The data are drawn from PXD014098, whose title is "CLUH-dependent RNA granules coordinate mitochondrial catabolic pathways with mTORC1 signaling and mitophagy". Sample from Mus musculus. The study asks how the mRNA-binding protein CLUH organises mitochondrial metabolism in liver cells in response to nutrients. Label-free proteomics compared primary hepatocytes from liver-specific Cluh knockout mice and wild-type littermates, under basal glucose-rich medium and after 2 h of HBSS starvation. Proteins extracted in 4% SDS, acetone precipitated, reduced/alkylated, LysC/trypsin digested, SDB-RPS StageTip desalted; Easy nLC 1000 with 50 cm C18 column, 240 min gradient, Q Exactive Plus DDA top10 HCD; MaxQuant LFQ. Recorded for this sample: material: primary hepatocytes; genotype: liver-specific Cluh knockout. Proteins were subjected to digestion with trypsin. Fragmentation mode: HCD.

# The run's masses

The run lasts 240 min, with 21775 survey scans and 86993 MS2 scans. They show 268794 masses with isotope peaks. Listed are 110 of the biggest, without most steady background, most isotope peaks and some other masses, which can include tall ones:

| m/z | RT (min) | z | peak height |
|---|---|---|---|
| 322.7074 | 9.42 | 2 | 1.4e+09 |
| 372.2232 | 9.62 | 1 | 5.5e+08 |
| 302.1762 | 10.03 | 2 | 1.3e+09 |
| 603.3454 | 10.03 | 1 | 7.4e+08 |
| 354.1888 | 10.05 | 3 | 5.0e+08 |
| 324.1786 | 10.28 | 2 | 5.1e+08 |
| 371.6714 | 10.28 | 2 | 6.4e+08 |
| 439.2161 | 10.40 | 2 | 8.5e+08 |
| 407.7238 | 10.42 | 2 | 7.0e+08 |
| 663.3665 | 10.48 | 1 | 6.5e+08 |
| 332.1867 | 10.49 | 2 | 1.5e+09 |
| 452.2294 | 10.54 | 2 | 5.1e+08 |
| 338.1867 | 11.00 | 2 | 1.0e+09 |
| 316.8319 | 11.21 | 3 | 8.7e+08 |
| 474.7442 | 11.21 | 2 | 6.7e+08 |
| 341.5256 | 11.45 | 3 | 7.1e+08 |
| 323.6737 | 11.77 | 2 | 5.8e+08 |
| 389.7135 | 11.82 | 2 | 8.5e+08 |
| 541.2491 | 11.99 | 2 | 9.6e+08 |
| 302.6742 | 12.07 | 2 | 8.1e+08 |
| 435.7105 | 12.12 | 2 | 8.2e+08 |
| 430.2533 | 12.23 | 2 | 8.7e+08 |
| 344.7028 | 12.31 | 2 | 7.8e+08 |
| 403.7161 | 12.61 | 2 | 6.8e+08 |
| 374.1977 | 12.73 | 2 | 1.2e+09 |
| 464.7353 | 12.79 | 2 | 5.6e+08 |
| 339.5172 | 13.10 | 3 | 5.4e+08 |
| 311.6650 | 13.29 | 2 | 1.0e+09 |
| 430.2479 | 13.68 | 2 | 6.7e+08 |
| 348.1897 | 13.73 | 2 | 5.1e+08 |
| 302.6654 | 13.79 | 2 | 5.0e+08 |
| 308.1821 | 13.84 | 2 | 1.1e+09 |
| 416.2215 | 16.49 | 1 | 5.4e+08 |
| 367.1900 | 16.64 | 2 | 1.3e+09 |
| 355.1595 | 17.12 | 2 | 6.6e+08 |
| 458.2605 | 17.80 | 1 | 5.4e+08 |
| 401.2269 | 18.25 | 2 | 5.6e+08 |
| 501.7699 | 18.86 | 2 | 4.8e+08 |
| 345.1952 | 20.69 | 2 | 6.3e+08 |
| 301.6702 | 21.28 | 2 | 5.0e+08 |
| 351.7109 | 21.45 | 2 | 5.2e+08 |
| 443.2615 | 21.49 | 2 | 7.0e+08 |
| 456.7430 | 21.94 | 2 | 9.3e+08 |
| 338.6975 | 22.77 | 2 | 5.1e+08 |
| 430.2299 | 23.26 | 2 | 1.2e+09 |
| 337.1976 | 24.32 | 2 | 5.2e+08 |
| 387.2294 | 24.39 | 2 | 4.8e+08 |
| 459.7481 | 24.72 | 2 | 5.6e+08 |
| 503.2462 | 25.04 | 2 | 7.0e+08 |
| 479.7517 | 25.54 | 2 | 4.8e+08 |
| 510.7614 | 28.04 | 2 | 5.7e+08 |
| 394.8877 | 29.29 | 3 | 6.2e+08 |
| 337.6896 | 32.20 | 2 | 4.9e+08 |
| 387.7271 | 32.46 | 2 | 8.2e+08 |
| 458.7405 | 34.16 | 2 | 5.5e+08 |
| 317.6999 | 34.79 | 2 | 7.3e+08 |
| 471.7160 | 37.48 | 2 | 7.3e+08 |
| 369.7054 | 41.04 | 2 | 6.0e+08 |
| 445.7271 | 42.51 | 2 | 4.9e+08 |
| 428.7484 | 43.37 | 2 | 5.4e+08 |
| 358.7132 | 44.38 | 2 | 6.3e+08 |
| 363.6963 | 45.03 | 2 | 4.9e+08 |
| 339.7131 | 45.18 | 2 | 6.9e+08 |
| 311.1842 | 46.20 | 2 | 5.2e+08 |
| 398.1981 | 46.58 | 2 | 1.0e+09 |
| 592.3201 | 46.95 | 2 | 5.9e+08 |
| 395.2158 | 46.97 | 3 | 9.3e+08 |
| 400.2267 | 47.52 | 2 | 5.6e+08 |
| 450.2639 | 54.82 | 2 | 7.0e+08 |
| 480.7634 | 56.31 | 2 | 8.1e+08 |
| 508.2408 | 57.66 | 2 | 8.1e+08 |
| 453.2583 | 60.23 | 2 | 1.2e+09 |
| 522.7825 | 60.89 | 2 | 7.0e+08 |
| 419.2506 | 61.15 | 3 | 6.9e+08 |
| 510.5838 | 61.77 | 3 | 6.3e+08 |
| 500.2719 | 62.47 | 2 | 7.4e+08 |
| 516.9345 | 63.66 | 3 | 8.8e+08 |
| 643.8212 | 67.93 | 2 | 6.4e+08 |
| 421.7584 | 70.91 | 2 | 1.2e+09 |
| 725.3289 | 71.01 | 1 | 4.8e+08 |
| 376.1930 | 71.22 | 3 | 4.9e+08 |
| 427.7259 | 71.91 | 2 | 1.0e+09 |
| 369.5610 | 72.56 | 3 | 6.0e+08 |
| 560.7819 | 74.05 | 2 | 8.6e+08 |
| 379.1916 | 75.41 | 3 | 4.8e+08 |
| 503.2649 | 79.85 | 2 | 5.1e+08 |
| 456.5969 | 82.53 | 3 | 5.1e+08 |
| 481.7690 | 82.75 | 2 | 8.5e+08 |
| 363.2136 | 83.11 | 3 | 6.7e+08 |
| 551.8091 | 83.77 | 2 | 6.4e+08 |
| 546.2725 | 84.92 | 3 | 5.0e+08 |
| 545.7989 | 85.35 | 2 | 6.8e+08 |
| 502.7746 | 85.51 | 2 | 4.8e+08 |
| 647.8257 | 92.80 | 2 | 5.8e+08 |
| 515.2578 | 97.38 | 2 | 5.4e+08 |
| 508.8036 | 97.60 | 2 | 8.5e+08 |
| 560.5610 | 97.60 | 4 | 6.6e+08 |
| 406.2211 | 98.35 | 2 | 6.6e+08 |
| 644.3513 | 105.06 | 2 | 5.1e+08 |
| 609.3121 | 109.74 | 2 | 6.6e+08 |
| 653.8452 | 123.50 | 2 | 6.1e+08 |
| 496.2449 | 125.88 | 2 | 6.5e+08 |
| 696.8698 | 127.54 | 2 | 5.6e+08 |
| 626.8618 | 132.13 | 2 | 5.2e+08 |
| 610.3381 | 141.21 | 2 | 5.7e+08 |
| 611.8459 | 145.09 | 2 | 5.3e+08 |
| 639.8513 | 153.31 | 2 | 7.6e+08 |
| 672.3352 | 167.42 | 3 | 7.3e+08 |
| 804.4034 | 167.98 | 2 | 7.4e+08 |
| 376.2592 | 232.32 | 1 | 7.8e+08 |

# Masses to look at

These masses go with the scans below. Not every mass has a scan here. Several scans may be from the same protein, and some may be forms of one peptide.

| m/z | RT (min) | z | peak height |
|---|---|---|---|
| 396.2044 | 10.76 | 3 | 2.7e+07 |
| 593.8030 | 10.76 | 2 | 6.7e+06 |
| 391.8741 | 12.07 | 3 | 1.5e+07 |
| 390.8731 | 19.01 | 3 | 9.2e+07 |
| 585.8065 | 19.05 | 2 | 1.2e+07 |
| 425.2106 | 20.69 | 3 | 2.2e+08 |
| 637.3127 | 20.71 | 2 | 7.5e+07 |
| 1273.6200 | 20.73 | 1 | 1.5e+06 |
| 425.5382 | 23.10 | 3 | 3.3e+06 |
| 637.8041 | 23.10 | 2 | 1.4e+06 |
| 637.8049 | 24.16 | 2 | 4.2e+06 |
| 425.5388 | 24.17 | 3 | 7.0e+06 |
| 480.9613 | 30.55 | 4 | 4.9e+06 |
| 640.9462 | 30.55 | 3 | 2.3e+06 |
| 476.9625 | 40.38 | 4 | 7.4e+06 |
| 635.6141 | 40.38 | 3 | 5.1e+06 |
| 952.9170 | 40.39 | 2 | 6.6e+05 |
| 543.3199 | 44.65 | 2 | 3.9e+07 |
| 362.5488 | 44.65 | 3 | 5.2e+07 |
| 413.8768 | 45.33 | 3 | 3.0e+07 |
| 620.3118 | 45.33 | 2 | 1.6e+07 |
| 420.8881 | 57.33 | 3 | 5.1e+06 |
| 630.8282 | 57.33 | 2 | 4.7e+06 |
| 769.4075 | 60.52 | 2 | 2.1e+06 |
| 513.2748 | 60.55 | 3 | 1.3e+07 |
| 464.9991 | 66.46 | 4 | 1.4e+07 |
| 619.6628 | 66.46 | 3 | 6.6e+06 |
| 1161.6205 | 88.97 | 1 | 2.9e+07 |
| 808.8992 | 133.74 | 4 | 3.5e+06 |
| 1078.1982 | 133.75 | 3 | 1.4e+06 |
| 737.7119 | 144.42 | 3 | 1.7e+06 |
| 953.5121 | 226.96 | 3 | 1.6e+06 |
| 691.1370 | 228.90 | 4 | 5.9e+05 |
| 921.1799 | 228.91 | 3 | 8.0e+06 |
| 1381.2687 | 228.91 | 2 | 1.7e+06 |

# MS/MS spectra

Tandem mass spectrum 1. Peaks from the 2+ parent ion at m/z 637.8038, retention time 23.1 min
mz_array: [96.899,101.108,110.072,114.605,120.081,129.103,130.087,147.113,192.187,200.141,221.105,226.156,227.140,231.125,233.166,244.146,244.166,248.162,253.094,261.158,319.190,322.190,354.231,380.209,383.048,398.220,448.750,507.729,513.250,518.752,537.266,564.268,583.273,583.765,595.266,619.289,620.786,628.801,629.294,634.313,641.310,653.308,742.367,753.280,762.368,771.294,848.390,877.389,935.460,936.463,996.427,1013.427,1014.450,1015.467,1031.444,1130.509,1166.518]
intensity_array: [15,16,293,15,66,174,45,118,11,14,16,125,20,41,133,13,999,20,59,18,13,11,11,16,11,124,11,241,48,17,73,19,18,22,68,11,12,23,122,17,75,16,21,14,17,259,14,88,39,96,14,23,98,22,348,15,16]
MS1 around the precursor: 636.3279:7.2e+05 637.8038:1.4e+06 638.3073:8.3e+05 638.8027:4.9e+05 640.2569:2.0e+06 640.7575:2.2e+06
Peak annotations:
m/z 147.113: y1
m/z 244.166: y2
m/z 634.313: y6
m/z 762.368: y7
m/z 877.389: y8
m/z 1014.450: y9
m/z 507.729: y9(2+)
m/z 564.268: y10(2+)
m/z 261.158: b2
m/z 398.220: b3
m/z 513.250: b4
m/z 641.310: b5
m/z 1031.444: b9
m/z 129.103: y1-H2O
m/z 130.087: y1-NH3
m/z 226.156: y2-H2O
m/z 227.140: y2-NH3
m/z 996.427: y9-H2O
m/z 380.209: b3-H2O
m/z 1013.427: b9-H2O
m/z 233.166: a2
m/z 628.801: precursor-H2O(2+)
m/z 629.294: precursor-NH3(2+)
m/z 253.094: HD internal
m/z 101.108: K immonium
m/z 110.072: H immonium
m/z 120.081: F immonium
Top candidate: FIHDQTSSN[Deamidated]PK
Reliability: secure
Close rivals: none found
Protein: Tricarboxylate transport protein, mitochondrial (Slc25a1, Q8JZU2)

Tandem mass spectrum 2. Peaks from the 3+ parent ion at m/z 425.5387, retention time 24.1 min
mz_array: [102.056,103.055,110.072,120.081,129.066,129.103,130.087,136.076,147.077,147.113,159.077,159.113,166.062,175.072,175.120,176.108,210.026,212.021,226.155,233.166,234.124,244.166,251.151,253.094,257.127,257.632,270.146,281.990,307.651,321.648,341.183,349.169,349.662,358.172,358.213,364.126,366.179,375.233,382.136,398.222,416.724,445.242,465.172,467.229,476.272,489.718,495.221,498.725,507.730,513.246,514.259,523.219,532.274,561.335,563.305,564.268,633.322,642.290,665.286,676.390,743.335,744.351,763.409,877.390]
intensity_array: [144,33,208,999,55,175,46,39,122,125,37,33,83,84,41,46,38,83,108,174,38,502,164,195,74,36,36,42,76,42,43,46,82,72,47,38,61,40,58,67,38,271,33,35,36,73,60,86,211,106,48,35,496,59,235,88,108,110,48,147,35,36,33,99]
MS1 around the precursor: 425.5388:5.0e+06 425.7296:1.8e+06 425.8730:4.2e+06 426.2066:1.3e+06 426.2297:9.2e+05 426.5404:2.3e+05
Same neutral mass as scan 1, in a different charge state. A modification may sit on another residue here, which would move the fragments between the two sites. Shared peaks include that scan's b3, b4, y1, y2, y8, y9(2+) and y10(2+).
Peak annotations:
m/z 147.113: y1
m/z 244.166: y2
m/z 358.213: y3
m/z 445.242: y4
m/z 532.274: y5
m/z 633.322: y6
m/z 877.390: y8
m/z 507.730: y9(2+)
m/z 564.268: y10(2+)
m/z 398.222: b3
m/z 513.246: b4
m/z 257.127: b4(2+)
m/z 642.290: b5
m/z 321.648: b5(2+)
m/z 743.335: b6
m/z 129.103: y1-H2O
m/z 130.087: y1-NH3
m/z 226.155: y2-H2O
m/z 341.183: y3-NH3
m/z 514.259: y5-H2O
m/z 257.632: y5-H2O(2+)
m/z 744.351: y7-H2O
m/z 498.725: y9-H2O(2+)
m/z 233.166: a2
m/z 147.077: SS-CO internal
m/z 175.072: SS internal
m/z 251.151: IH internal
m/z 253.094: HD internal
m/z 366.179: IHD internal
m/z 382.136: HDQ[Deamidated] internal
m/z 495.221: IHDQ[Deamidated] internal
m/z 110.072: H immonium
m/z 120.081: F immonium
Top candidate: FIHDQ[Deamidated]TSSNPK
Reliability: secure
Close rivals: none found
Protein: Tricarboxylate transport protein, mitochondrial (Slc25a1, Q8JZU2)

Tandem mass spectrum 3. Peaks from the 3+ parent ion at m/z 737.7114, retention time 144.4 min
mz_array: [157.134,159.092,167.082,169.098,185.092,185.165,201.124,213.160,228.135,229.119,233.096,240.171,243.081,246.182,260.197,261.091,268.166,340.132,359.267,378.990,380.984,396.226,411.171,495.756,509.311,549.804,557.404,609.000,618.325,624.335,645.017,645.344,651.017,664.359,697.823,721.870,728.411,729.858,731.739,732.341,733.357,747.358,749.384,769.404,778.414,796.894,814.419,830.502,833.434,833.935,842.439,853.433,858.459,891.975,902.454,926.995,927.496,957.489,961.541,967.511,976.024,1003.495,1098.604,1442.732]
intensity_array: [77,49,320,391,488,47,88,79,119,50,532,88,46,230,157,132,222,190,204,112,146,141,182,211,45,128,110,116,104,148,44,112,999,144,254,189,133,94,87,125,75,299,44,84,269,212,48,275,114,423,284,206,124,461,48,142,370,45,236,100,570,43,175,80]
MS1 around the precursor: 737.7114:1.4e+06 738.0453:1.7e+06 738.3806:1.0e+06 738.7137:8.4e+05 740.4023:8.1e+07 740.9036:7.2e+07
Peak annotations:
m/z 246.182: y2
m/z 359.267: y3
m/z 557.404: y5
m/z 830.502: y8
m/z 961.541: y9
m/z 1098.604: y10
m/z 549.804: y10(2+)
m/z 664.359: y12(2+)
m/z 1442.732: y13
m/z 721.870: y13(2+)
m/z 778.414: y14(2+)
m/z 842.439: y15(2+)
m/z 891.975: y16(2+)
m/z 927.496: y17(2+)
m/z 976.024: y18(2+)
m/z 651.017: y18(3+)
m/z 261.091: b2
m/z 833.434: y15-H2O(2+)
m/z 833.935: y15-NH3(2+)
m/z 967.511: y18-NH3(2+)
m/z 243.081: b2-H2O
m/z 340.132: b3-H2O
m/z 411.171: b4-H2O
m/z 233.096: a2
m/z 169.098: PA internal
m/z 185.165: VI-CO internal
m/z 201.124: LD-CO internal
m/z 213.160: VI internal
m/z 228.135: VQ internal
m/z 229.119: LD internal
m/z 268.166: PAV internal
m/z 396.226: PAVQ internal
m/z 509.311: PAVQL internal
m/z 624.335: PAVQLD internal
Top candidate: EMPAVQLDTQHMGTDVVIVK
Reliability: secure
Close rivals: none found
Protein: SPRY domain-containing protein 7 (Spryd7, Q3TFQ1)

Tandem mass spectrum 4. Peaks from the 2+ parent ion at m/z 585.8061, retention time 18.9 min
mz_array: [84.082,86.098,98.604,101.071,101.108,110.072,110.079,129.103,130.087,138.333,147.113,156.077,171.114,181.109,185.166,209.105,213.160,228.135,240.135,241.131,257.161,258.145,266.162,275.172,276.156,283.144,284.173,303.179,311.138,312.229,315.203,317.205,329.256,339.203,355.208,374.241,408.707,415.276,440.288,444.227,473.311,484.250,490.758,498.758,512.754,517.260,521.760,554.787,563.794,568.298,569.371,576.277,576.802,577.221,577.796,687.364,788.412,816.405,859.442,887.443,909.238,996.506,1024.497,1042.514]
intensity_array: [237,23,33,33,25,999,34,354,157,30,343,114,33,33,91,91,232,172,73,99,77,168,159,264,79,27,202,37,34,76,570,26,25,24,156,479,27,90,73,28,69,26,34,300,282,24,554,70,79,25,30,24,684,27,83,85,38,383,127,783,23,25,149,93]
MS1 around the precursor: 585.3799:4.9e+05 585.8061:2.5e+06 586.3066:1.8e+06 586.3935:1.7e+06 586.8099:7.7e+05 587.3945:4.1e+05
Peak annotations:
m/z 147.113: y1
m/z 284.173: y2
m/z 355.208: y3
m/z 484.250: y4
m/z 517.260: b4
m/z 687.364: b6
m/z 816.405: b7
m/z 408.707: b7(2+)
m/z 887.443: b8
m/z 444.227: b8(2+)
m/z 1024.497: b9
m/z 512.754: b9(2+)
m/z 129.103: y1-H2O
m/z 130.087: y1-NH3
m/z 266.162: y2-H2O
m/z 241.131: b2-NH3
m/z 788.412: a7
m/z 859.442: a8
m/z 996.506: a9
m/z 576.802: precursor-H2O(2+)
m/z 171.114: GL internal
m/z 181.109: AH-CO internal
m/z 209.105: AH internal
m/z 84.082: K-NH3 immonium
m/z 86.098: L/I immonium
m/z 101.071: Q immonium
m/z 101.108: K immonium
m/z 110.072: H immonium
Top candidate: TRMQGLEAHK
Reliability: secure
Close rivals: none found
Protein: Tricarboxylate transport protein, mitochondrial (Slc25a1, Q8JZU2)

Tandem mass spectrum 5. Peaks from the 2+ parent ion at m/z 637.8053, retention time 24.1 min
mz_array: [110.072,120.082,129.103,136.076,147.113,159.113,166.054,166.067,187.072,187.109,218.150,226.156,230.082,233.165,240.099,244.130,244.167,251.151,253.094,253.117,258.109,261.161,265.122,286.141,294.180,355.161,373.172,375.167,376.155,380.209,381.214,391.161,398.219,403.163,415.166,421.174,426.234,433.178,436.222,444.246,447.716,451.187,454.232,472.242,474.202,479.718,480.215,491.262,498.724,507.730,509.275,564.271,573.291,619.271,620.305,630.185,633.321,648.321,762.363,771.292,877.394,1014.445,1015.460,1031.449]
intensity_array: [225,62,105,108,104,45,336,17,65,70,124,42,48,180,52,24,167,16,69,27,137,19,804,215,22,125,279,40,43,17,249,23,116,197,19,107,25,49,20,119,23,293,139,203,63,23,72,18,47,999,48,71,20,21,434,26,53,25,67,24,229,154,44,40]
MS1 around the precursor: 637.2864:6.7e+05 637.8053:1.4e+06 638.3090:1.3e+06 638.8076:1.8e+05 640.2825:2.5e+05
The same neutral mass as scan 2, in a different charge state and at about the same time. The peaks in common include scan 2's b3, y1, y2, y6, y8, y9(2+) and y10(2+).
Peak annotations:
m/z 147.113: y1
m/z 244.167: y2
m/z 633.321: y6
m/z 762.363: y7
m/z 877.394: y8
m/z 1014.445: y9
m/z 507.730: y9(2+)
m/z 564.271: y10(2+)
m/z 261.161: b2
m/z 398.219: b3
m/z 1031.449: b9
m/z 129.103: y1-H2O
m/z 226.156: y2-H2O
m/z 373.172: y7-NH3(2+)
m/z 498.724: y9-H2O(2+)
m/z 380.209: b3-H2O
m/z 233.165: a2
m/z 110.072: H immonium
m/z 120.082: F immonium
Top candidate: FIHDQ[Deamidated]TSSNPK
Reliability: secure
Close rivals: none found
Protein: Tricarboxylate transport protein, mitochondrial (Slc25a1, Q8JZU2)

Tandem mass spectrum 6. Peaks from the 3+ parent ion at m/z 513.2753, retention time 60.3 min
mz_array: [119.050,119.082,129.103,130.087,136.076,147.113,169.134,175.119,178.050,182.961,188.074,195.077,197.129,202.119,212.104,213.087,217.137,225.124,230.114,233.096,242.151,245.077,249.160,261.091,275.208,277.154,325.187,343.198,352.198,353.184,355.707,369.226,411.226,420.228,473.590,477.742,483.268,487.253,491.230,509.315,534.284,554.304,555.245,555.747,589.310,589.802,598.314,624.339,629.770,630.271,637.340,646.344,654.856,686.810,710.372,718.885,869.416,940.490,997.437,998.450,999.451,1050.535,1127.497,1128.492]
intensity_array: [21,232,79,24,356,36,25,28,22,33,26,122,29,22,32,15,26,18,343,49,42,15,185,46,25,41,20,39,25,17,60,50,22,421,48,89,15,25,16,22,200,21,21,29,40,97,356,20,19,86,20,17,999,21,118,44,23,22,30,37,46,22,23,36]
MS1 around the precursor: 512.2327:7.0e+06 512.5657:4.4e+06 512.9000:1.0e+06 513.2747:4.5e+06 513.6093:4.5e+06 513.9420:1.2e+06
Peak annotations:
m/z 175.119: y1
m/z 369.226: y3
m/z 483.268: y4
m/z 554.304: y5
m/z 355.707: y6(2+)
m/z 420.228: y7(2+)
m/z 477.742: y8(2+)
m/z 534.284: y9(2+)
m/z 598.314: y10(2+)
m/z 654.856: y11(2+)
m/z 718.885: y12(2+)
m/z 230.114: b2
m/z 343.198: b3
m/z 352.198: y3-NH3
m/z 411.226: y7-H2O(2+)
m/z 1050.535: y9-NH3
m/z 589.310: y10-H2O(2+)
m/z 589.802: y10-NH3(2+)
m/z 646.344: y11-NH3(2+)
m/z 710.372: y12-NH3(2+)
m/z 212.104: b2-H2O
m/z 213.087: b2-NH3
m/z 325.187: b3-H2O
m/z 202.119: a2
m/z 242.151: QL internal
m/z 245.077: DE internal
Top candidate: TQLQLDERANPPR
Reliability: secure
Close rivals: none found
Protein: Tricarboxylate transport protein, mitochondrial (Slc25a1, Q8JZU2)

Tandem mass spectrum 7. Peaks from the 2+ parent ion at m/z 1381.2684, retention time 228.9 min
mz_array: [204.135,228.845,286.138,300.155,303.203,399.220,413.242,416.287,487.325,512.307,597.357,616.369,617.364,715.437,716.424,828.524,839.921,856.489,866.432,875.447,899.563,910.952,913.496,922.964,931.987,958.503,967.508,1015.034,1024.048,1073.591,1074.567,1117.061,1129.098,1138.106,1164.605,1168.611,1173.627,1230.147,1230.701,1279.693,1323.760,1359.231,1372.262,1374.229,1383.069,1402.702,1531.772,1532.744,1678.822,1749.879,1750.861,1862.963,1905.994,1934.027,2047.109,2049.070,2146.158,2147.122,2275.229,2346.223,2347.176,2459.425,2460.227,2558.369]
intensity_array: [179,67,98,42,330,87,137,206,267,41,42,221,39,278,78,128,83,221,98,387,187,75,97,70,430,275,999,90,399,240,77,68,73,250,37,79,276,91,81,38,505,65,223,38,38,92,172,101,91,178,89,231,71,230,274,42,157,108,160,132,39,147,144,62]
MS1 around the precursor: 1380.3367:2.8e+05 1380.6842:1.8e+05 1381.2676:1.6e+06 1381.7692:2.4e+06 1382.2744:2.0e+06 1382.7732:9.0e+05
Peak annotations:
m/z 204.135: y2
m/z 303.203: y3
m/z 416.287: y4
m/z 487.325: y5
m/z 616.369: y6
m/z 715.437: y7
m/z 828.524: y8
m/z 899.563: y9
m/z 1905.994: y19
m/z 1323.760: y26(2+)
m/z 286.138: b3
m/z 399.220: b4
m/z 512.307: b5
m/z 856.489: b8
m/z 913.496: b9
m/z 1168.611: b12
m/z 1531.772: b15
m/z 1678.822: b16
m/z 839.921: b16(2+)
m/z 1749.879: b17
m/z 875.447: b17(2+)
m/z 1862.963: b18
m/z 931.987: b18(2+)
m/z 1934.027: b19
m/z 967.508: b19(2+)
m/z 2047.109: b20
m/z 1024.048: b20(2+)
m/z 2146.158: b21
m/z 1073.591: b21(2+)
m/z 2275.229: b22
m/z 1138.106: b22(2+)
m/z 2346.223: b23
m/z 1173.627: b23(2+)
m/z 1230.147: b24(2+)
m/z 2558.369: b25
m/z 1279.693: b25(2+)
m/z 866.432: b17-H2O(2+)
m/z 922.964: b18-H2O(2+)
m/z 958.503: b19-H2O(2+)
m/z 1015.034: b20-H2O(2+)
m/z 1129.098: b22-H2O(2+)
m/z 1164.605: b23-H2O(2+)
m/z 1372.262: precursor-H2O(2+)
m/z 300.155: VEA internal
m/z 413.242: AIVE internal
Top candidate: DGLILTSRGPGTSFEFALAIVEALVGK
Reliability: secure
Close rivals: none found
Protein: Parkinson disease protein 7 homolog (Park7, Q99LX0)

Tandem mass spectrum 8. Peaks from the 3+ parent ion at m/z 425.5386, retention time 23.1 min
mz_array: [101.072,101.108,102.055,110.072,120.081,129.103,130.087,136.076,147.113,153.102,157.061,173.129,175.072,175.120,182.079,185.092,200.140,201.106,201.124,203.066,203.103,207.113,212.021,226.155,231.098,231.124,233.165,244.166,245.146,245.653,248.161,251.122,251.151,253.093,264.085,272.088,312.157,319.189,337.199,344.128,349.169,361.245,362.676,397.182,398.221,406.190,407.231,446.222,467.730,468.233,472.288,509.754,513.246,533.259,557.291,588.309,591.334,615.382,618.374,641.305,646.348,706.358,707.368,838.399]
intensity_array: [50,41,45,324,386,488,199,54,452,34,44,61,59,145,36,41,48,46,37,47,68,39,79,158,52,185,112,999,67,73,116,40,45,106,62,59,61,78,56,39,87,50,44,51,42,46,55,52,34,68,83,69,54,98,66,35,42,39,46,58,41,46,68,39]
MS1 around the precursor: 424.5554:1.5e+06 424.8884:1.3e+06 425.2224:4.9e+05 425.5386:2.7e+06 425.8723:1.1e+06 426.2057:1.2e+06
The same precursor as scan 2. A modification may sit on another residue here, which would move the fragments between the two sites. Recurring here: scan 2's b3, b4, y1 and y2.
Peak annotations:
m/z 147.113: y1
m/z 244.166: y2
m/z 446.222: y4
m/z 533.259: y5
m/z 398.221: b3
m/z 513.246: b4
m/z 641.305: b5
m/z 129.103: y1-H2O
m/z 130.087: y1-NH3
m/z 226.155: y2-H2O
m/z 362.676: b6-H2O(2+)
m/z 406.190: b7-H2O(2+)
m/z 233.165: a2
m/z 157.061: SS-H2O internal
m/z 175.072: SS internal
m/z 203.066: SN[Deamidated] internal
m/z 251.151: IH internal
m/z 253.093: HD internal
m/z 101.072: Q immonium
m/z 101.108: K immonium
m/z 110.072: H immonium
m/z 120.081: F immonium
Top candidate: FIHDQTSSN[Deamidated]PK
Reliability: secure
Close rivals: none found
Protein: Tricarboxylate transport protein, mitochondrial (Slc25a1, Q8JZU2)

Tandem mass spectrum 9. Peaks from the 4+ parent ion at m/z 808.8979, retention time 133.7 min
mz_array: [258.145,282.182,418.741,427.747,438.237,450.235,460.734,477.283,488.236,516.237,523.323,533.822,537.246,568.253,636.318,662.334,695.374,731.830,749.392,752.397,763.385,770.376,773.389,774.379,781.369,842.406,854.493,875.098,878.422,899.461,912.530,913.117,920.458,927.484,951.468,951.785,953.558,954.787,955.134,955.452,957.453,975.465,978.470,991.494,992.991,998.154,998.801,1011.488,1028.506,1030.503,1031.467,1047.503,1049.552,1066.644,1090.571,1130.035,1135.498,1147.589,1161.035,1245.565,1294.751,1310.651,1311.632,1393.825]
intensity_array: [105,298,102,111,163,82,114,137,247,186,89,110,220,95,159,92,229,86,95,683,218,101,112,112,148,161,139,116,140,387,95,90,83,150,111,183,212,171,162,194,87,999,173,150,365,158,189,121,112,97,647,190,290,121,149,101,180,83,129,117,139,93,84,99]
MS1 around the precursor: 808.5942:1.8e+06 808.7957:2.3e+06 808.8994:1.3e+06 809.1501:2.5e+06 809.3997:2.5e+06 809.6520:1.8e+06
Peak annotations:
m/z 662.334: y6
m/z 763.385: y7
m/z 878.422: y8
m/z 975.465: y9
m/z 488.236: y9(2+)
m/z 1135.498: y10
m/z 568.253: y10(2+)
m/z 1161.035: y20(2+)
m/z 954.787: y26(3+)
m/z 978.470: y27(3+)
m/z 1011.488: y28(3+)
m/z 927.484: b18(2+)
m/z 992.991: b19(2+)
m/z 1049.552: b20(2+)
m/z 957.453: y9-H2O
m/z 282.182: b3-H2O
m/z 523.323: b6-H2O
Top candidate: VTVAGLAGKDPVQC[Carbamidomethyl]SRDVMIC[Carbamidomethyl]PDTSLEDAK
Reliability: probable
Close rivals: none found
Protein: Parkinson disease protein 7 homolog (Park7, Q99LX0)

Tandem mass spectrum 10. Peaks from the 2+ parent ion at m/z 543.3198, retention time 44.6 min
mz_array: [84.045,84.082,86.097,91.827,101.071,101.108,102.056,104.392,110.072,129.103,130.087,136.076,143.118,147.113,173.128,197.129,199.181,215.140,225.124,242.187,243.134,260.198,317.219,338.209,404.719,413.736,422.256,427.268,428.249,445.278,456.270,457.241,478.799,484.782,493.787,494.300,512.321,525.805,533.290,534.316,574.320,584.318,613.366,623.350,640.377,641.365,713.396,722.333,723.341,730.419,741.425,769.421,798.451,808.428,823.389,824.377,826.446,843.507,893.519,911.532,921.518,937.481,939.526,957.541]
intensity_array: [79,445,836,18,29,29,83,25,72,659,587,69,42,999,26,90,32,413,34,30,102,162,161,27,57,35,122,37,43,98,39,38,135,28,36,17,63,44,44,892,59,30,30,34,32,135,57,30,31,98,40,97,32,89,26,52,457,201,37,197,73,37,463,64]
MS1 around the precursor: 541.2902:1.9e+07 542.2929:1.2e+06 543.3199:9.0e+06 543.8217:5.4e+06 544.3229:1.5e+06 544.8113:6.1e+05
Peak annotations:
m/z 147.113: y1
m/z 260.198: y2
m/z 317.219: y3
m/z 445.278: y4
m/z 574.320: y5
m/z 730.419: y6
m/z 843.507: y7
m/z 422.256: y7(2+)
m/z 478.799: y8(2+)
m/z 243.134: b2
m/z 512.321: b4
m/z 641.365: b5
m/z 769.421: b6
m/z 826.446: b7
m/z 939.526: b8
m/z 129.103: y1-H2O
m/z 130.087: y1-NH3
m/z 242.187: y2-H2O
m/z 427.268: y4-H2O
m/z 428.249: y4-NH3
m/z 713.396: y6-NH3
m/z 225.124: b2-H2O
m/z 338.209: b3-H2O
m/z 623.350: b5-H2O
m/z 808.428: b7-H2O
m/z 404.719: b7-H2O(2+)
m/z 921.518: b8-H2O
m/z 102.056: a1
m/z 215.140: a2
m/z 613.366: a5
m/z 741.425: a6
m/z 798.451: a7
m/z 911.532: a8
m/z 534.316: precursor-H2O(2+)
m/z 84.045: E-H2O immonium
m/z 84.082: K-NH3 immonium
m/z 86.097: L/I immonium
m/z 101.071: Q immonium
m/z 101.108: K immonium
Top candidate: EIIREQGLK
Reliability: secure
Close rivals: none found
Protein: Tricarboxylate transport protein, mitochondrial (Slc25a1, Q8JZU2)

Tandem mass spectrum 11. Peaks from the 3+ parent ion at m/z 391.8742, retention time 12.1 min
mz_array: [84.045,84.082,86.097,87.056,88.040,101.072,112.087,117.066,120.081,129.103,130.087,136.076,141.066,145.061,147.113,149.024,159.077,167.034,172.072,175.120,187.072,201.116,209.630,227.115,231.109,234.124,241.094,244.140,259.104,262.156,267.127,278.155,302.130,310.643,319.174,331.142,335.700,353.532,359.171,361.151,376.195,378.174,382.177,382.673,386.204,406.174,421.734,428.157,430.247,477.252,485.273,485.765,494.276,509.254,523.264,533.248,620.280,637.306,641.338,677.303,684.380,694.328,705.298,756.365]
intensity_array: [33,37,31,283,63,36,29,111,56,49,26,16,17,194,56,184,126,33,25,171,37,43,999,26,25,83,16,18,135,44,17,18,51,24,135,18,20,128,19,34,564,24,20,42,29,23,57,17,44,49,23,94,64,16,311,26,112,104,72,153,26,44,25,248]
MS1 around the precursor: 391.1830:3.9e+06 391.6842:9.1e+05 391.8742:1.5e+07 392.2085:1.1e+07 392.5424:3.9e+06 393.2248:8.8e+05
Peak annotations:
m/z 175.120: y1
m/z 209.630: y3(2+)
m/z 430.247: y7(2+)
m/z 494.276: y8(2+)
m/z 353.532: y9(3+)
m/z 187.072: b2
m/z 641.338: b6
m/z 756.365: b7
m/z 201.116: y3-NH3(2+)
m/z 421.734: y7-NH3(2+)
m/z 485.273: y8-H2O(2+)
m/z 485.765: y8-NH3(2+)
m/z 88.040: a1
m/z 159.077: a2
m/z 359.171: DSR internal
m/z 84.045: Q-NH3 immonium
m/z 86.097: L/I immonium
m/z 101.072: Q immonium
m/z 112.087: R-NH3 immonium
Top candidate: DAQGRLDSRR
Reliability: favoured
Close rivals: none found
Protein: Tricarboxylate transport protein, mitochondrial (Slc25a1, Q8JZU2), if the peptide is right
Probable second peptide in the scan: SGNFGGSR (2+, m/z 391.18): b2 145.061, b3 259.104, y3 319.174, y4 376.195, b4 406.174, y5 523.264, y6 637.306, y7 694.328

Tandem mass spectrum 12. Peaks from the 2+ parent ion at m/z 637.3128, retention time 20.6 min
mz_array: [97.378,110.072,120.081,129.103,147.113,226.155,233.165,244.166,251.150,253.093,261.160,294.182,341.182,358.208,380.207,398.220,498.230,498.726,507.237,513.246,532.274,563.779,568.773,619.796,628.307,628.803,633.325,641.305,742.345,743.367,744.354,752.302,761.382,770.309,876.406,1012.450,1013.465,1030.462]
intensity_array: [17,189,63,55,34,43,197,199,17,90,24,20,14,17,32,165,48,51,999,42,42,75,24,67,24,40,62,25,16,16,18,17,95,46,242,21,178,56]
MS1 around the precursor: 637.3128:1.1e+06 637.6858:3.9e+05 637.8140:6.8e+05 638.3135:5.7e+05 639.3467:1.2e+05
Compared with scan 1, the neutral mass is about 0.98 Da lighter. Shared peaks include that scan's b2, b3, b4, b5, y1 and y2. Shifted by that mass: scan 1's b9 to 1030.462, y6 to 633.325, y7 to 761.382, y8 to 876.406, y9 to 1013.465.
Peak annotations:
m/z 147.113: y1
m/z 244.166: y2
m/z 358.208: y3
m/z 532.274: y5
m/z 633.325: y6
m/z 761.382: y7
m/z 876.406: y8
m/z 1013.465: y9
m/z 507.237: y9(2+)
m/z 563.779: y10(2+)
m/z 261.160: b2
m/z 398.220: b3
m/z 513.246: b4
m/z 641.305: b5
m/z 1030.462: b9
m/z 129.103: y1-H2O
m/z 226.155: y2-H2O
m/z 341.182: y3-NH3
m/z 743.367: y7-H2O
m/z 744.354: y7-NH3
m/z 498.230: y9-H2O(2+)
m/z 498.726: y9-NH3(2+)
m/z 380.207: b3-H2O
m/z 1012.450: b9-H2O
m/z 233.165: a2
m/z 628.307: precursor-H2O(2+)
m/z 628.803: precursor-NH3(2+)
m/z 251.150: IH internal
m/z 253.093: HD internal
m/z 110.072: H immonium
m/z 120.081: F immonium
Top candidate: FIHDQTSSNPK
Reliability: secure
Close rivals: none found
Protein: Tricarboxylate transport protein, mitochondrial (Slc25a1, Q8JZU2)

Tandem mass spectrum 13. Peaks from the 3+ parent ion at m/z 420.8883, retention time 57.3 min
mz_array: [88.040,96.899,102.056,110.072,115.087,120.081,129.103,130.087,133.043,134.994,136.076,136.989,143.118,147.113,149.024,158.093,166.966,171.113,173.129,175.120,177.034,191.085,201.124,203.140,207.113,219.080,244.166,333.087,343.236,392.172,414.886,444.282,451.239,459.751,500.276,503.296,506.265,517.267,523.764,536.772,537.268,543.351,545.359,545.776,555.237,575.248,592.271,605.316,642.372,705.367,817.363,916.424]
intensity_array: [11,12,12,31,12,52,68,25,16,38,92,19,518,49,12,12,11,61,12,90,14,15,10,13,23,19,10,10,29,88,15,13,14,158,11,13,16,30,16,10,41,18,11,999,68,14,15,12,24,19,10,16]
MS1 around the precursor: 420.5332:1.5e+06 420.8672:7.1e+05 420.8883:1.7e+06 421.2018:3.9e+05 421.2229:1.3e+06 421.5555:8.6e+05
Peak annotations:
m/z 175.120: y1
m/z 503.296: y4
m/z 459.751: y7(2+)
m/z 517.267: y8(2+)
m/z 545.776: y9(2+)
m/z 171.113: b2
m/z 158.093: y1-NH3
m/z 642.372: y5-NH3
m/z 451.239: y7-NH3(2+)
m/z 536.772: y9-H2O(2+)
m/z 537.268: y9-NH3(2+)
m/z 143.118: a2
m/z 414.886: precursor-H2O(3+)
m/z 173.129: TV-CO internal
m/z 201.124: TV internal
m/z 333.087: GDC[Carbamidomethyl] internal
m/z 88.040: D immonium
m/z 133.043: C(cam) immonium
Top candidate: GIGDC[Carbamidomethyl]VRQTVR
Reliability: secure
Close rivals: none found
Protein: Tricarboxylate transport protein, mitochondrial (Slc25a1, Q8JZU2)

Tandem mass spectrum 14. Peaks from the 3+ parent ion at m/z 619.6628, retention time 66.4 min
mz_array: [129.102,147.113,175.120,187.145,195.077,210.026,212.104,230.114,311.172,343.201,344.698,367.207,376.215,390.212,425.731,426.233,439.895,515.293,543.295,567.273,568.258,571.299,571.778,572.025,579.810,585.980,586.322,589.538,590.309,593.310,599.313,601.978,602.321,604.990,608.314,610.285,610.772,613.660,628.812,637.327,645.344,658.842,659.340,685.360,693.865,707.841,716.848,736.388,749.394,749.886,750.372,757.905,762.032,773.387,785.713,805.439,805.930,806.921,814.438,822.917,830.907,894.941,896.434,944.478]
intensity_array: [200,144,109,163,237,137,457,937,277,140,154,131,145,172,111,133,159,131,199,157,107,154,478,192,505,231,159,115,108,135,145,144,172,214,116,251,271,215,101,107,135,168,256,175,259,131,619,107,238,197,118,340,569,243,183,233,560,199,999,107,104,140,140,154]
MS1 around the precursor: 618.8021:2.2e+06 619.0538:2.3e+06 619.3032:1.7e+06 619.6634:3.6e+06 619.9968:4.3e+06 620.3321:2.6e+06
Relative to scan 6, this peptide measures about 319.16 Da heavier. The peaks in common include scan 6's b2, b3 and y1. Moved by the same mass, divided by the ion's charge: that scan's y6(2+) to 515.293 (y8(2+) here), y7(2+) to 579.810 (y9(2+) here), y8(2+) to 637.327 (y10(2+) here), y9(2+) to 693.865 (y11(2+) here), y10(2+) to 757.905 (y12(2+) here).
Peak annotations:
m/z 175.120: y1
m/z 344.698: y5(2+)
m/z 515.293: y8(2+)
m/z 579.810: y9(2+)
m/z 637.327: y10(2+)
m/z 693.865: y11(2+)
m/z 757.905: y12(2+)
m/z 814.438: y13(2+)
m/z 543.295: y13(3+)
m/z 585.980: y14(3+)
m/z 230.114: b2
m/z 343.201: b3
m/z 571.299: y9-NH3(2+)
m/z 628.812: y10-NH3(2+)
m/z 685.360: y11-NH3(2+)
m/z 749.394: y12-NH3(2+)
m/z 805.439: y13-H2O(2+)
m/z 805.930: y13-NH3(2+)
m/z 212.104: b2-H2O
m/z 613.660: precursor-H2O(3+)
Top candidate: TQLQLDERANPPRYR
Reliability: secure
Close rivals: none found
Protein: Tricarboxylate transport protein, mitochondrial (Slc25a1, Q8JZU2)

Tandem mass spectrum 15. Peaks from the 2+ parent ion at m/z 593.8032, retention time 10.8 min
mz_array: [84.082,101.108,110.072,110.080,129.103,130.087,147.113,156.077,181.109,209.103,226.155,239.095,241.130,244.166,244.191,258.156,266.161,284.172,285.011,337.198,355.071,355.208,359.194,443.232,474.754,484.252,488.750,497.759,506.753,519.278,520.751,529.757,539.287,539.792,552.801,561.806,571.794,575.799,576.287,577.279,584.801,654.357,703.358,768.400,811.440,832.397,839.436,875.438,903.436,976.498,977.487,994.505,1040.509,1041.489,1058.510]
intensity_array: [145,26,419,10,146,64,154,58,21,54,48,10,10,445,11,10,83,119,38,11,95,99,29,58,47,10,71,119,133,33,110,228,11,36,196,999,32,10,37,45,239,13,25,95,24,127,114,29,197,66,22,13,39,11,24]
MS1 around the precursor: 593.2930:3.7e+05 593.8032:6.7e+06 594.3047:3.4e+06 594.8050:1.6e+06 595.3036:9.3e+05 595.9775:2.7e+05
Compared with scan 4, the neutral mass is about 15.99 Da heavier. Shared peaks include scan 4's y1, y2, y3 and y4. Shifted by that mass, divided by the ion's charge: that scan's b6 to 703.358, b7 to 832.397, b8 to 903.436, b9(2+) to 520.751.
Peak annotations:
m/z 147.113: y1
m/z 284.172: y2
m/z 355.208: y3
m/z 484.252: y4
m/z 654.357: y6
m/z 258.156: b2
m/z 703.358: b6
m/z 832.397: b7
m/z 903.436: b8
m/z 520.751: b9(2+)
m/z 129.103: y1-H2O
m/z 130.087: y1-NH3
m/z 266.161: y2-H2O
m/z 337.198: y3-H2O
m/z 241.130: b2-NH3
m/z 768.400: b7-CH4SO
m/z 839.436: b8-CH4SO
m/z 976.498: b9-CH4SO
m/z 875.438: a8
m/z 561.806: precursor-CH4SO(2+)
m/z 584.801: precursor-H2O(2+)
m/z 84.082: K-NH3 immonium
m/z 101.108: K immonium
m/z 110.072: H immonium
Top candidate: TRM[Oxidation]QGLEAHK
Reliability: secure
Close rivals: none found
Protein: Tricarboxylate transport protein, mitochondrial (Slc25a1, Q8JZU2)

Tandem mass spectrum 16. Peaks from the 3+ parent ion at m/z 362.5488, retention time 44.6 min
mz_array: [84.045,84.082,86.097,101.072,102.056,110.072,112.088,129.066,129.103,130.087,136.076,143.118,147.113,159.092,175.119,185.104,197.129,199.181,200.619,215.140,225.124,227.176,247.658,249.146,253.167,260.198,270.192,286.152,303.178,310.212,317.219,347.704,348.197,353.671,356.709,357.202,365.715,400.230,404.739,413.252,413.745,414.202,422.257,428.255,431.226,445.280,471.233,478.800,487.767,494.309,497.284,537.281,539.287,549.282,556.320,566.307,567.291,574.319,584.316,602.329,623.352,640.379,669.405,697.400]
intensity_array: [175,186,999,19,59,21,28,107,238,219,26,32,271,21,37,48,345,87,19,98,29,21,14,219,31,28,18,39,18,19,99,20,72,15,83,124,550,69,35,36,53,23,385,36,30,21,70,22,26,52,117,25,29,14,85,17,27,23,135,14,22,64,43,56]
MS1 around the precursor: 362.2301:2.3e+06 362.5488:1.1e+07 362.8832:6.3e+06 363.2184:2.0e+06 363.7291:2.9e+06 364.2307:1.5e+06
The same neutral mass as scan 10, in a different charge state and at about the same time. The peaks in common include that scan's y1, y2, y3, y4, y5, y7(2+) and y8(2+).
Peak annotations:
m/z 147.113: y1
m/z 260.198: y2
m/z 317.219: y3
m/z 445.280: y4
m/z 574.319: y5
m/z 365.715: y6(2+)
m/z 422.257: y7(2+)
m/z 478.800: y8(2+)
m/z 129.103: y1-H2O
m/z 130.087: y1-NH3
m/z 428.255: y4-NH3
m/z 356.709: y6-H2O(2+)
m/z 357.202: y6-NH3(2+)
m/z 413.252: y7-H2O(2+)
m/z 413.745: y7-NH3(2+)
m/z 225.124: b2-H2O
m/z 494.309: b4-H2O
m/z 247.658: b4-H2O(2+)
m/z 623.352: b5-H2O
m/z 102.056: a1
m/z 215.140: a2
m/z 199.181: II-CO internal
m/z 227.176: II internal
m/z 270.192: IR internal
m/z 286.152: RE internal
m/z 471.233: REQG internal
m/z 84.045: E-H2O immonium
m/z 84.082: K-NH3 immonium
m/z 86.097: L/I immonium
m/z 101.072: Q immonium
m/z 112.088: R-NH3 immonium
Top candidate: EIIREQGLK
Reliability: secure
Close rivals: none found
Protein: Tricarboxylate transport protein, mitochondrial (Slc25a1, Q8JZU2)

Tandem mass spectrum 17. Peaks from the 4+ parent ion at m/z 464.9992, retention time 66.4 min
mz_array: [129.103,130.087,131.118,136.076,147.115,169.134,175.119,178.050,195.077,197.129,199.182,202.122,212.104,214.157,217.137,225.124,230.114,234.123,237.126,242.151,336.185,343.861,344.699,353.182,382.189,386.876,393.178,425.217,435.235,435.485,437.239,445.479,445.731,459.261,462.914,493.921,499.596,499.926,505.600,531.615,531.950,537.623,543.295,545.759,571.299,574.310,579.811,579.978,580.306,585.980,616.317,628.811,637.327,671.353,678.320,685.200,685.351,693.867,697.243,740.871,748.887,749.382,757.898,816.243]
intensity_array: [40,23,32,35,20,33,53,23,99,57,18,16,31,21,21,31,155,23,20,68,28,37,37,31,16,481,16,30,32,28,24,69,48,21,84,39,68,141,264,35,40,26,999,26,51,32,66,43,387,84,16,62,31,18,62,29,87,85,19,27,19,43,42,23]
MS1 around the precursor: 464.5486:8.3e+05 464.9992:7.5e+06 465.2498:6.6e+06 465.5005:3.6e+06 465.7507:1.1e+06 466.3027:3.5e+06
The same neutral mass as scan 14, at another charge and at about the same time. Recurring here: that scan's y1, y5(2+), y9(2+), y10(2+), y11(2+), y12(2+), y13(3+) and y14(3+).
Peak annotations:
m/z 175.119: y1
m/z 344.699: y5(2+)
m/z 437.239: y7(2+)
m/z 343.861: y8(3+)
m/z 579.811: y9(2+)
m/z 386.876: y9(3+)
m/z 637.327: y10(2+)
m/z 425.217: y10(3+)
m/z 693.867: y11(2+)
m/z 462.914: y11(3+)
m/z 757.898: y12(2+)
m/z 505.600: y12(3+)
m/z 543.295: y13(3+)
m/z 585.980: y14(3+)
m/z 230.114: b2
m/z 574.310: y4-NH3
m/z 336.185: y5-NH3(2+)
m/z 571.299: y9-NH3(2+)
m/z 628.811: y10-NH3(2+)
m/z 685.351: y11-NH3(2+)
m/z 748.887: y12-H2O(2+)
m/z 749.382: y12-NH3(2+)
m/z 212.104: b2-H2O
m/z 202.122: a2
m/z 214.157: QL-CO internal
m/z 242.151: QL internal
m/z 136.076: Y immonium
Top candidate: TQLQLDERANPPRYR
Reliability: secure
Close rivals: none found
Protein: Tricarboxylate transport protein, mitochondrial (Slc25a1, Q8JZU2)

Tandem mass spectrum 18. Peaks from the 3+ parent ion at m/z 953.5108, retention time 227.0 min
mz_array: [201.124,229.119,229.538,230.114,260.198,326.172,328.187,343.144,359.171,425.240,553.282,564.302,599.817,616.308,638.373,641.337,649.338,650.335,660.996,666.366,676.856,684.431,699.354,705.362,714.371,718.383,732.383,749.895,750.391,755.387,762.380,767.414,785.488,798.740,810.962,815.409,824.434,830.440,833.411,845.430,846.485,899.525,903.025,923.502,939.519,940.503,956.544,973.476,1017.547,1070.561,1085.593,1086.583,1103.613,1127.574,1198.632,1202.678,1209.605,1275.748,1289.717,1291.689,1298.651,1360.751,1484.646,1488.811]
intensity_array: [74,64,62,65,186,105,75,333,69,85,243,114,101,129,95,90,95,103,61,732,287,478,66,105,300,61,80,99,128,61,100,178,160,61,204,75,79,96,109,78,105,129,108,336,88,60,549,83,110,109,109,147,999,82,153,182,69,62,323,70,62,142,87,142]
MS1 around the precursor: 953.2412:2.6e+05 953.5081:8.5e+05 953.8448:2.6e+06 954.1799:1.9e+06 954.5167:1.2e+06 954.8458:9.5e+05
Peak annotations:
m/z 260.198: y2
m/z 684.431: y6
m/z 899.525: y8
m/z 956.544: y9
m/z 1103.613: y10
m/z 1202.678: y11
m/z 1289.717: y12
m/z 1360.751: y13
m/z 1488.811: y15
m/z 343.144: b3
m/z 553.282: b5
m/z 666.366: b6
m/z 767.414: b7
m/z 824.434: b8
m/z 923.502: b9
m/z 1198.632: b12
m/z 939.519: y9-NH3
m/z 1085.593: y10-H2O
m/z 1086.583: y10-NH3
m/z 649.338: b6-NH3
m/z 750.391: b7-NH3
m/z 638.373: a6
m/z 201.124: LD-CO internal
m/z 229.119: LD internal
m/z 230.114: GAT internal
m/z 326.172: PLD internal
m/z 328.187: LDV internal
m/z 425.240: PLDV internal
Top candidate: PMNPLITGVFGATAGAASVFGNTPLDVIK
Reliability: secure
Close rivals: none found
Protein: Tricarboxylate transport protein, mitochondrial (Slc25a1, Q8JZU2)

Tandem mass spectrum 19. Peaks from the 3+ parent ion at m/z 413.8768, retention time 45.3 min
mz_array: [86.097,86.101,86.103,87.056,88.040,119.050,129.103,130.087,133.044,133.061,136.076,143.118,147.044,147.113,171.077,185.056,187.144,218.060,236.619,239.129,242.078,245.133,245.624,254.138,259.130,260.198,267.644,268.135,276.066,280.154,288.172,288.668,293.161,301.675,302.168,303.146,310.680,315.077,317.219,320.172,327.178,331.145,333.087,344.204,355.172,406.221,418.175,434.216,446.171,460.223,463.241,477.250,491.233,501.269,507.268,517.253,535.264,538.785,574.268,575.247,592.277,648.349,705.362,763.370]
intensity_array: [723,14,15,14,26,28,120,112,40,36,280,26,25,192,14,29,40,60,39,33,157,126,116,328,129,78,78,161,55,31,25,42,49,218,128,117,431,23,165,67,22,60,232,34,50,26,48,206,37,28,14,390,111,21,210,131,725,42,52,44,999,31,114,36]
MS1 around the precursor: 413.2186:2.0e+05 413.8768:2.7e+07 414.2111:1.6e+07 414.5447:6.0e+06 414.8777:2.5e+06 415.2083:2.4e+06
Peak annotations:
m/z 147.113: y1
m/z 260.198: y2
m/z 317.219: y3
m/z 477.250: y4
m/z 239.129: y4(2+)
m/z 592.277: y5
m/z 705.362: y6
m/z 538.785: y9(2+)
m/z 320.172: b2
m/z 434.216: b3
m/z 535.264: b4
m/z 268.135: b4(2+)
m/z 648.349: b5
m/z 763.370: b6
m/z 129.103: y1-H2O
m/z 130.087: y1-NH3
m/z 460.223: y4-NH3
m/z 574.268: y5-H2O
m/z 575.247: y5-NH3
m/z 303.146: b2-NH3
m/z 517.253: b4-H2O
m/z 259.130: b4-H2O(2+)
m/z 406.221: a3
m/z 507.268: a4
m/z 218.060: C[Carbamidomethyl]G internal
m/z 276.066: DC[Carbamidomethyl] internal
m/z 331.145: C[Carbamidomethyl]GL internal
m/z 333.087: DC[Carbamidomethyl]G internal
m/z 446.171: LDC[Carbamidomethyl]G internal
m/z 86.097: L/I immonium
m/z 87.056: N immonium
m/z 88.040: D immonium
m/z 133.044: C(cam) immonium
m/z 136.076: Y immonium
Top candidate: YRNTLDC[Carbamidomethyl]GLK
Reliability: secure
Close rivals: none found
Protein: Tricarboxylate transport protein, mitochondrial (Slc25a1, Q8JZU2)

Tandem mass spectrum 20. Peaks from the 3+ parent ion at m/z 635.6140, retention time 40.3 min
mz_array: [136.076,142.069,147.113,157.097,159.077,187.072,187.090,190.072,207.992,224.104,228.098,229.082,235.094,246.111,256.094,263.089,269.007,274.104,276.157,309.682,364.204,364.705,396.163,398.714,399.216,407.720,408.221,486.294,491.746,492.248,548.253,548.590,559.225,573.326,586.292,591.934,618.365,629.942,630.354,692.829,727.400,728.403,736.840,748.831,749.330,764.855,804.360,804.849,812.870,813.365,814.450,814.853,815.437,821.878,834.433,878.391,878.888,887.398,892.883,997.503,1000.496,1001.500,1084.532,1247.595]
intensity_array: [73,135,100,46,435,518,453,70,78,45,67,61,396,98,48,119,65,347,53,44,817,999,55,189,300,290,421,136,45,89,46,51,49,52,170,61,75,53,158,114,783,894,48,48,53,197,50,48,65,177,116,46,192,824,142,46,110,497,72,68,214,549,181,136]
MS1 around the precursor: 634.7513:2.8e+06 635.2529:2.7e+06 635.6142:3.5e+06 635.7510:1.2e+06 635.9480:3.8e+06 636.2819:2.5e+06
Peak annotations:
m/z 147.113: y1
m/z 276.157: y2
m/z 618.365: y5
m/z 309.682: y5(2+)
m/z 834.433: y7
m/z 997.503: y8
m/z 1084.532: y9
m/z 1247.595: y10
m/z 692.829: y11(2+)
m/z 764.855: y13(2+)
m/z 821.878: y14(2+)
m/z 548.253: y14(3+)
m/z 887.398: y15(2+)
m/z 591.934: y15(3+)
m/z 263.089: b2
m/z 812.870: y14-H2O(2+)
m/z 813.365: y14-NH3(2+)
m/z 878.391: y15-H2O(2+)
m/z 878.888: y15-NH3(2+)
m/z 235.094: a2
m/z 629.942: precursor-NH3(3+)
m/z 396.163: NGSH internal
m/z 136.076: Y immonium
m/z 548.590: y14(3+) iso1
Top candidate: MMNGSHYSYSESRVEK
Reliability: secure
Close rivals: none found
Protein: Parkinson disease protein 7 homolog (Park7, Q99LX0)

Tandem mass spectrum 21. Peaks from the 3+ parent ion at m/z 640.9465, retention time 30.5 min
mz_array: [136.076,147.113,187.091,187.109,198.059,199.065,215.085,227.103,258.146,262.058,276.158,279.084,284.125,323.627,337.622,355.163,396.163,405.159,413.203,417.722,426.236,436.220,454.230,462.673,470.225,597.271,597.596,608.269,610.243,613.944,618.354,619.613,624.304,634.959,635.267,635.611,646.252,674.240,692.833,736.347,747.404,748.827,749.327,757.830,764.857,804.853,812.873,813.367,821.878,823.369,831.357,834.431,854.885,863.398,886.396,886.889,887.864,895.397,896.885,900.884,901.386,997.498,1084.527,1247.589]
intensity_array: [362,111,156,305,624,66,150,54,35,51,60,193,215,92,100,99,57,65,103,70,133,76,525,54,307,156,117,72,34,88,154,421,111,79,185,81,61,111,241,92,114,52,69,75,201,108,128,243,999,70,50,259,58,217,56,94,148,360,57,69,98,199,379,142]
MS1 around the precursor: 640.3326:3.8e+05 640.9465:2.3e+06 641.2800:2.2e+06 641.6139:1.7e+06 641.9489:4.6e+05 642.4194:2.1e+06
Against scan 20, the neutral mass is about 16.00 Da heavier. The peaks in common include that scan's y5, y7, y8, y9, y10, y11(2+), y13(2+) and y14(2+). Shifted by that mass, divided by the ion's charge: that scan's b2 to 279.084, y15(2+) to 895.397, y15(3+) to 597.271.
Peak annotations:
m/z 147.113: y1
m/z 276.158: y2
m/z 618.354: y5
m/z 747.404: y6
m/z 834.431: y7
m/z 417.722: y7(2+)
m/z 997.498: y8
m/z 1084.527: y9
m/z 1247.589: y10
m/z 624.304: y10(2+)
m/z 692.833: y11(2+)
m/z 736.347: y12(2+)
m/z 764.857: y13(2+)
m/z 821.878: y14(2+)
m/z 895.397: y15(2+)
m/z 597.271: y15(3+)
m/z 279.084: b2
m/z 674.240: b6
m/z 337.622: b6(2+)
m/z 462.673: b8(2+)
m/z 887.864: b15(2+)
m/z 258.146: y2-H2O
m/z 812.873: y14-H2O(2+)
m/z 813.367: y14-NH3(2+)
m/z 863.398: y15-CH4SO(2+)
m/z 886.396: y15-H2O(2+)
m/z 886.889: y15-NH3(2+)
m/z 215.085: b2-CH4SO
m/z 610.243: b6-CH4SO
m/z 619.613: precursor-CH4SO(3+)
m/z 635.267: precursor-NH3(3+)
m/z 396.163: NGSH internal
m/z 136.076: Y immonium
Top candidate: MM[Oxidation]NGSHYSYSESRVEK
Reliability: probable
Close rivals: M[Oxidation]MNGSHYSYSESRVEK - outside chance
The site of the modification is ambiguous.
Protein: Parkinson disease protein 7 homolog (Park7, Q99LX0)

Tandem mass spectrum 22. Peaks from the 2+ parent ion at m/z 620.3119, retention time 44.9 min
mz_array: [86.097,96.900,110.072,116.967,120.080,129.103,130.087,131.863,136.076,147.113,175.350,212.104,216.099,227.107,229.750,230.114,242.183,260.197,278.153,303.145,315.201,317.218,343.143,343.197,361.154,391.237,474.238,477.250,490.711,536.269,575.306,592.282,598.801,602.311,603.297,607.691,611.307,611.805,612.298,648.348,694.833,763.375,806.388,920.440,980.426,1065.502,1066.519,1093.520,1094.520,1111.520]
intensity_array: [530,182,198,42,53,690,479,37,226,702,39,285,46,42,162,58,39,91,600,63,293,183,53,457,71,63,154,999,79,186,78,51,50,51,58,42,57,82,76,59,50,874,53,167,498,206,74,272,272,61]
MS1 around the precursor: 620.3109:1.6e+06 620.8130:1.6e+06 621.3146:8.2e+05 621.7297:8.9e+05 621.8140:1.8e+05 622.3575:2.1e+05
The same neutral mass as scan 19, in a different charge state and at about the same time. Recurring here: scan 19's b5, b6, y1, y2, y3, y4 and y5.
Peak annotations:
m/z 147.113: y1
m/z 260.197: y2
m/z 317.218: y3
m/z 477.250: y4
m/z 592.282: y5
m/z 648.348: b5
m/z 763.375: b6
m/z 980.426: b8
m/z 1093.520: b9
m/z 129.103: y1-H2O
m/z 130.087: y1-NH3
m/z 303.145: b2-NH3
m/z 611.307: precursor-H2O(2+)
m/z 611.805: precursor-NH3(2+)
m/z 216.099: NT internal
m/z 86.097: L/I immonium
m/z 136.076: Y immonium
m/z 1094.520: b9 iso1
Top candidate: YRNTLDC[Carbamidomethyl]GLK
Reliability: secure
Close rivals: none found
Protein: Tricarboxylate transport protein, mitochondrial (Slc25a1, Q8JZU2)

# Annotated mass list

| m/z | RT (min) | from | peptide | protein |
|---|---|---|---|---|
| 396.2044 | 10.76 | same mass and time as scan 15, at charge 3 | TRM[Oxidation]QGLEAHK | Slc25a1 |
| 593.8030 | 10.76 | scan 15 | TRM[Oxidation]QGLEAHK | Slc25a1 |
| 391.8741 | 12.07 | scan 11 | DAQGRLDSRR (uncertain) | Slc25a1, if the peptide is right |
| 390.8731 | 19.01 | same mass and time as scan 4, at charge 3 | TRMQGLEAHK | Slc25a1 |
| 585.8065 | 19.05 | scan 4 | TRMQGLEAHK | Slc25a1 |
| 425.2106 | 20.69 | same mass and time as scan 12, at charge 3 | FIHDQTSSNPK | Slc25a1 |
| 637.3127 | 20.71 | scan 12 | FIHDQTSSNPK | Slc25a1 |
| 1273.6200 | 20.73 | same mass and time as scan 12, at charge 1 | FIHDQTSSNPK | Slc25a1 |
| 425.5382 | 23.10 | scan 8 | FIHDQTSSN[Deamidated]PK | Slc25a1 |
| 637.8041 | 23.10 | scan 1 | FIHDQTSSN[Deamidated]PK | Slc25a1 |
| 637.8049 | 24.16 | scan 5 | FIHDQ[Deamidated]TSSNPK | Slc25a1 |
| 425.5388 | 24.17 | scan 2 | FIHDQ[Deamidated]TSSNPK | Slc25a1 |
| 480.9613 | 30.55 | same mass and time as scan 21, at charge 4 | MM[Oxidation]NGSHYSYSESRVEK (site uncertain) | Park7 |
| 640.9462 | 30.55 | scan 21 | MM[Oxidation]NGSHYSYSESRVEK (site uncertain) | Park7 |
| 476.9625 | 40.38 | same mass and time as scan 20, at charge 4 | MMNGSHYSYSESRVEK | Park7 |
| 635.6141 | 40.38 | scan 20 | MMNGSHYSYSESRVEK | Park7 |
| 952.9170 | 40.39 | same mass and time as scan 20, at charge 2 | MMNGSHYSYSESRVEK | Park7 |
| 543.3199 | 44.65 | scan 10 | EIIREQGLK | Slc25a1 |
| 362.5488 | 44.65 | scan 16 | EIIREQGLK | Slc25a1 |
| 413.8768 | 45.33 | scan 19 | YRNTLDC[Carbamidomethyl]GLK | Slc25a1 |
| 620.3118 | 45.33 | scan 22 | YRNTLDC[Carbamidomethyl]GLK | Slc25a1 |
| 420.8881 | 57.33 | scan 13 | GIGDC[Carbamidomethyl]VRQTVR | Slc25a1 |
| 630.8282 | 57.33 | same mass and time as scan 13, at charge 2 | GIGDC[Carbamidomethyl]VRQTVR | Slc25a1 |
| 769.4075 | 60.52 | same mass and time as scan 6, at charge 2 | TQLQLDERANPPR | Slc25a1 |
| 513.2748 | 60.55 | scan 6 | TQLQLDERANPPR | Slc25a1 |
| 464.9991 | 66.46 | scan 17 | TQLQLDERANPPRYR | Slc25a1 |
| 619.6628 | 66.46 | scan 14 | TQLQLDERANPPRYR | Slc25a1 |
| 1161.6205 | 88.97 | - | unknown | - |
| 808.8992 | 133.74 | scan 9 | VTVAGLAGKDPVQC[Carbamidomethyl]SRDVMIC[Carbamidomethyl]PDTSLEDAK | Park7 |
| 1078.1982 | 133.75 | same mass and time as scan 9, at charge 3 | VTVAGLAGKDPVQC[Carbamidomethyl]SRDVMIC[Carbamidomethyl]PDTSLEDAK | Park7 |
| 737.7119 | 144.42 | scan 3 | EMPAVQLDTQHMGTDVVIVK | Spryd7 |
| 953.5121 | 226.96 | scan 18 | PMNPLITGVFGATAGAASVFGNTPLDVIK | Slc25a1 |
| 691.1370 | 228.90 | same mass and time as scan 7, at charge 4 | DGLILTSRGPGTSFEFALAIVEALVGK | Park7 |
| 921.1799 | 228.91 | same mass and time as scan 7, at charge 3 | DGLILTSRGPGTSFEFALAIVEALVGK | Park7 |
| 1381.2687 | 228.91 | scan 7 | DGLILTSRGPGTSFEFALAIVEALVGK | Park7 |

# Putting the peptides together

- Scans 1, 2, 4, 5, 6, 8, 10, 12, 13, 14, 15, 16, 17, 18, 19 and 22: 8 peptides of Tricarboxylate transport protein, mitochondrial (Slc25a1, Q8JZU2). These scans cover residues 51-76, 150-160, 170-178 and 217-265 of its 311 residues. Scan 11 may belong here too.
- Scans 7, 9, 20 and 21: 3 peptides of Parkinson disease protein 7 homolog (Park7, Q99LX0). These scans cover residues 33-62 and 133-175 of its 189 residues.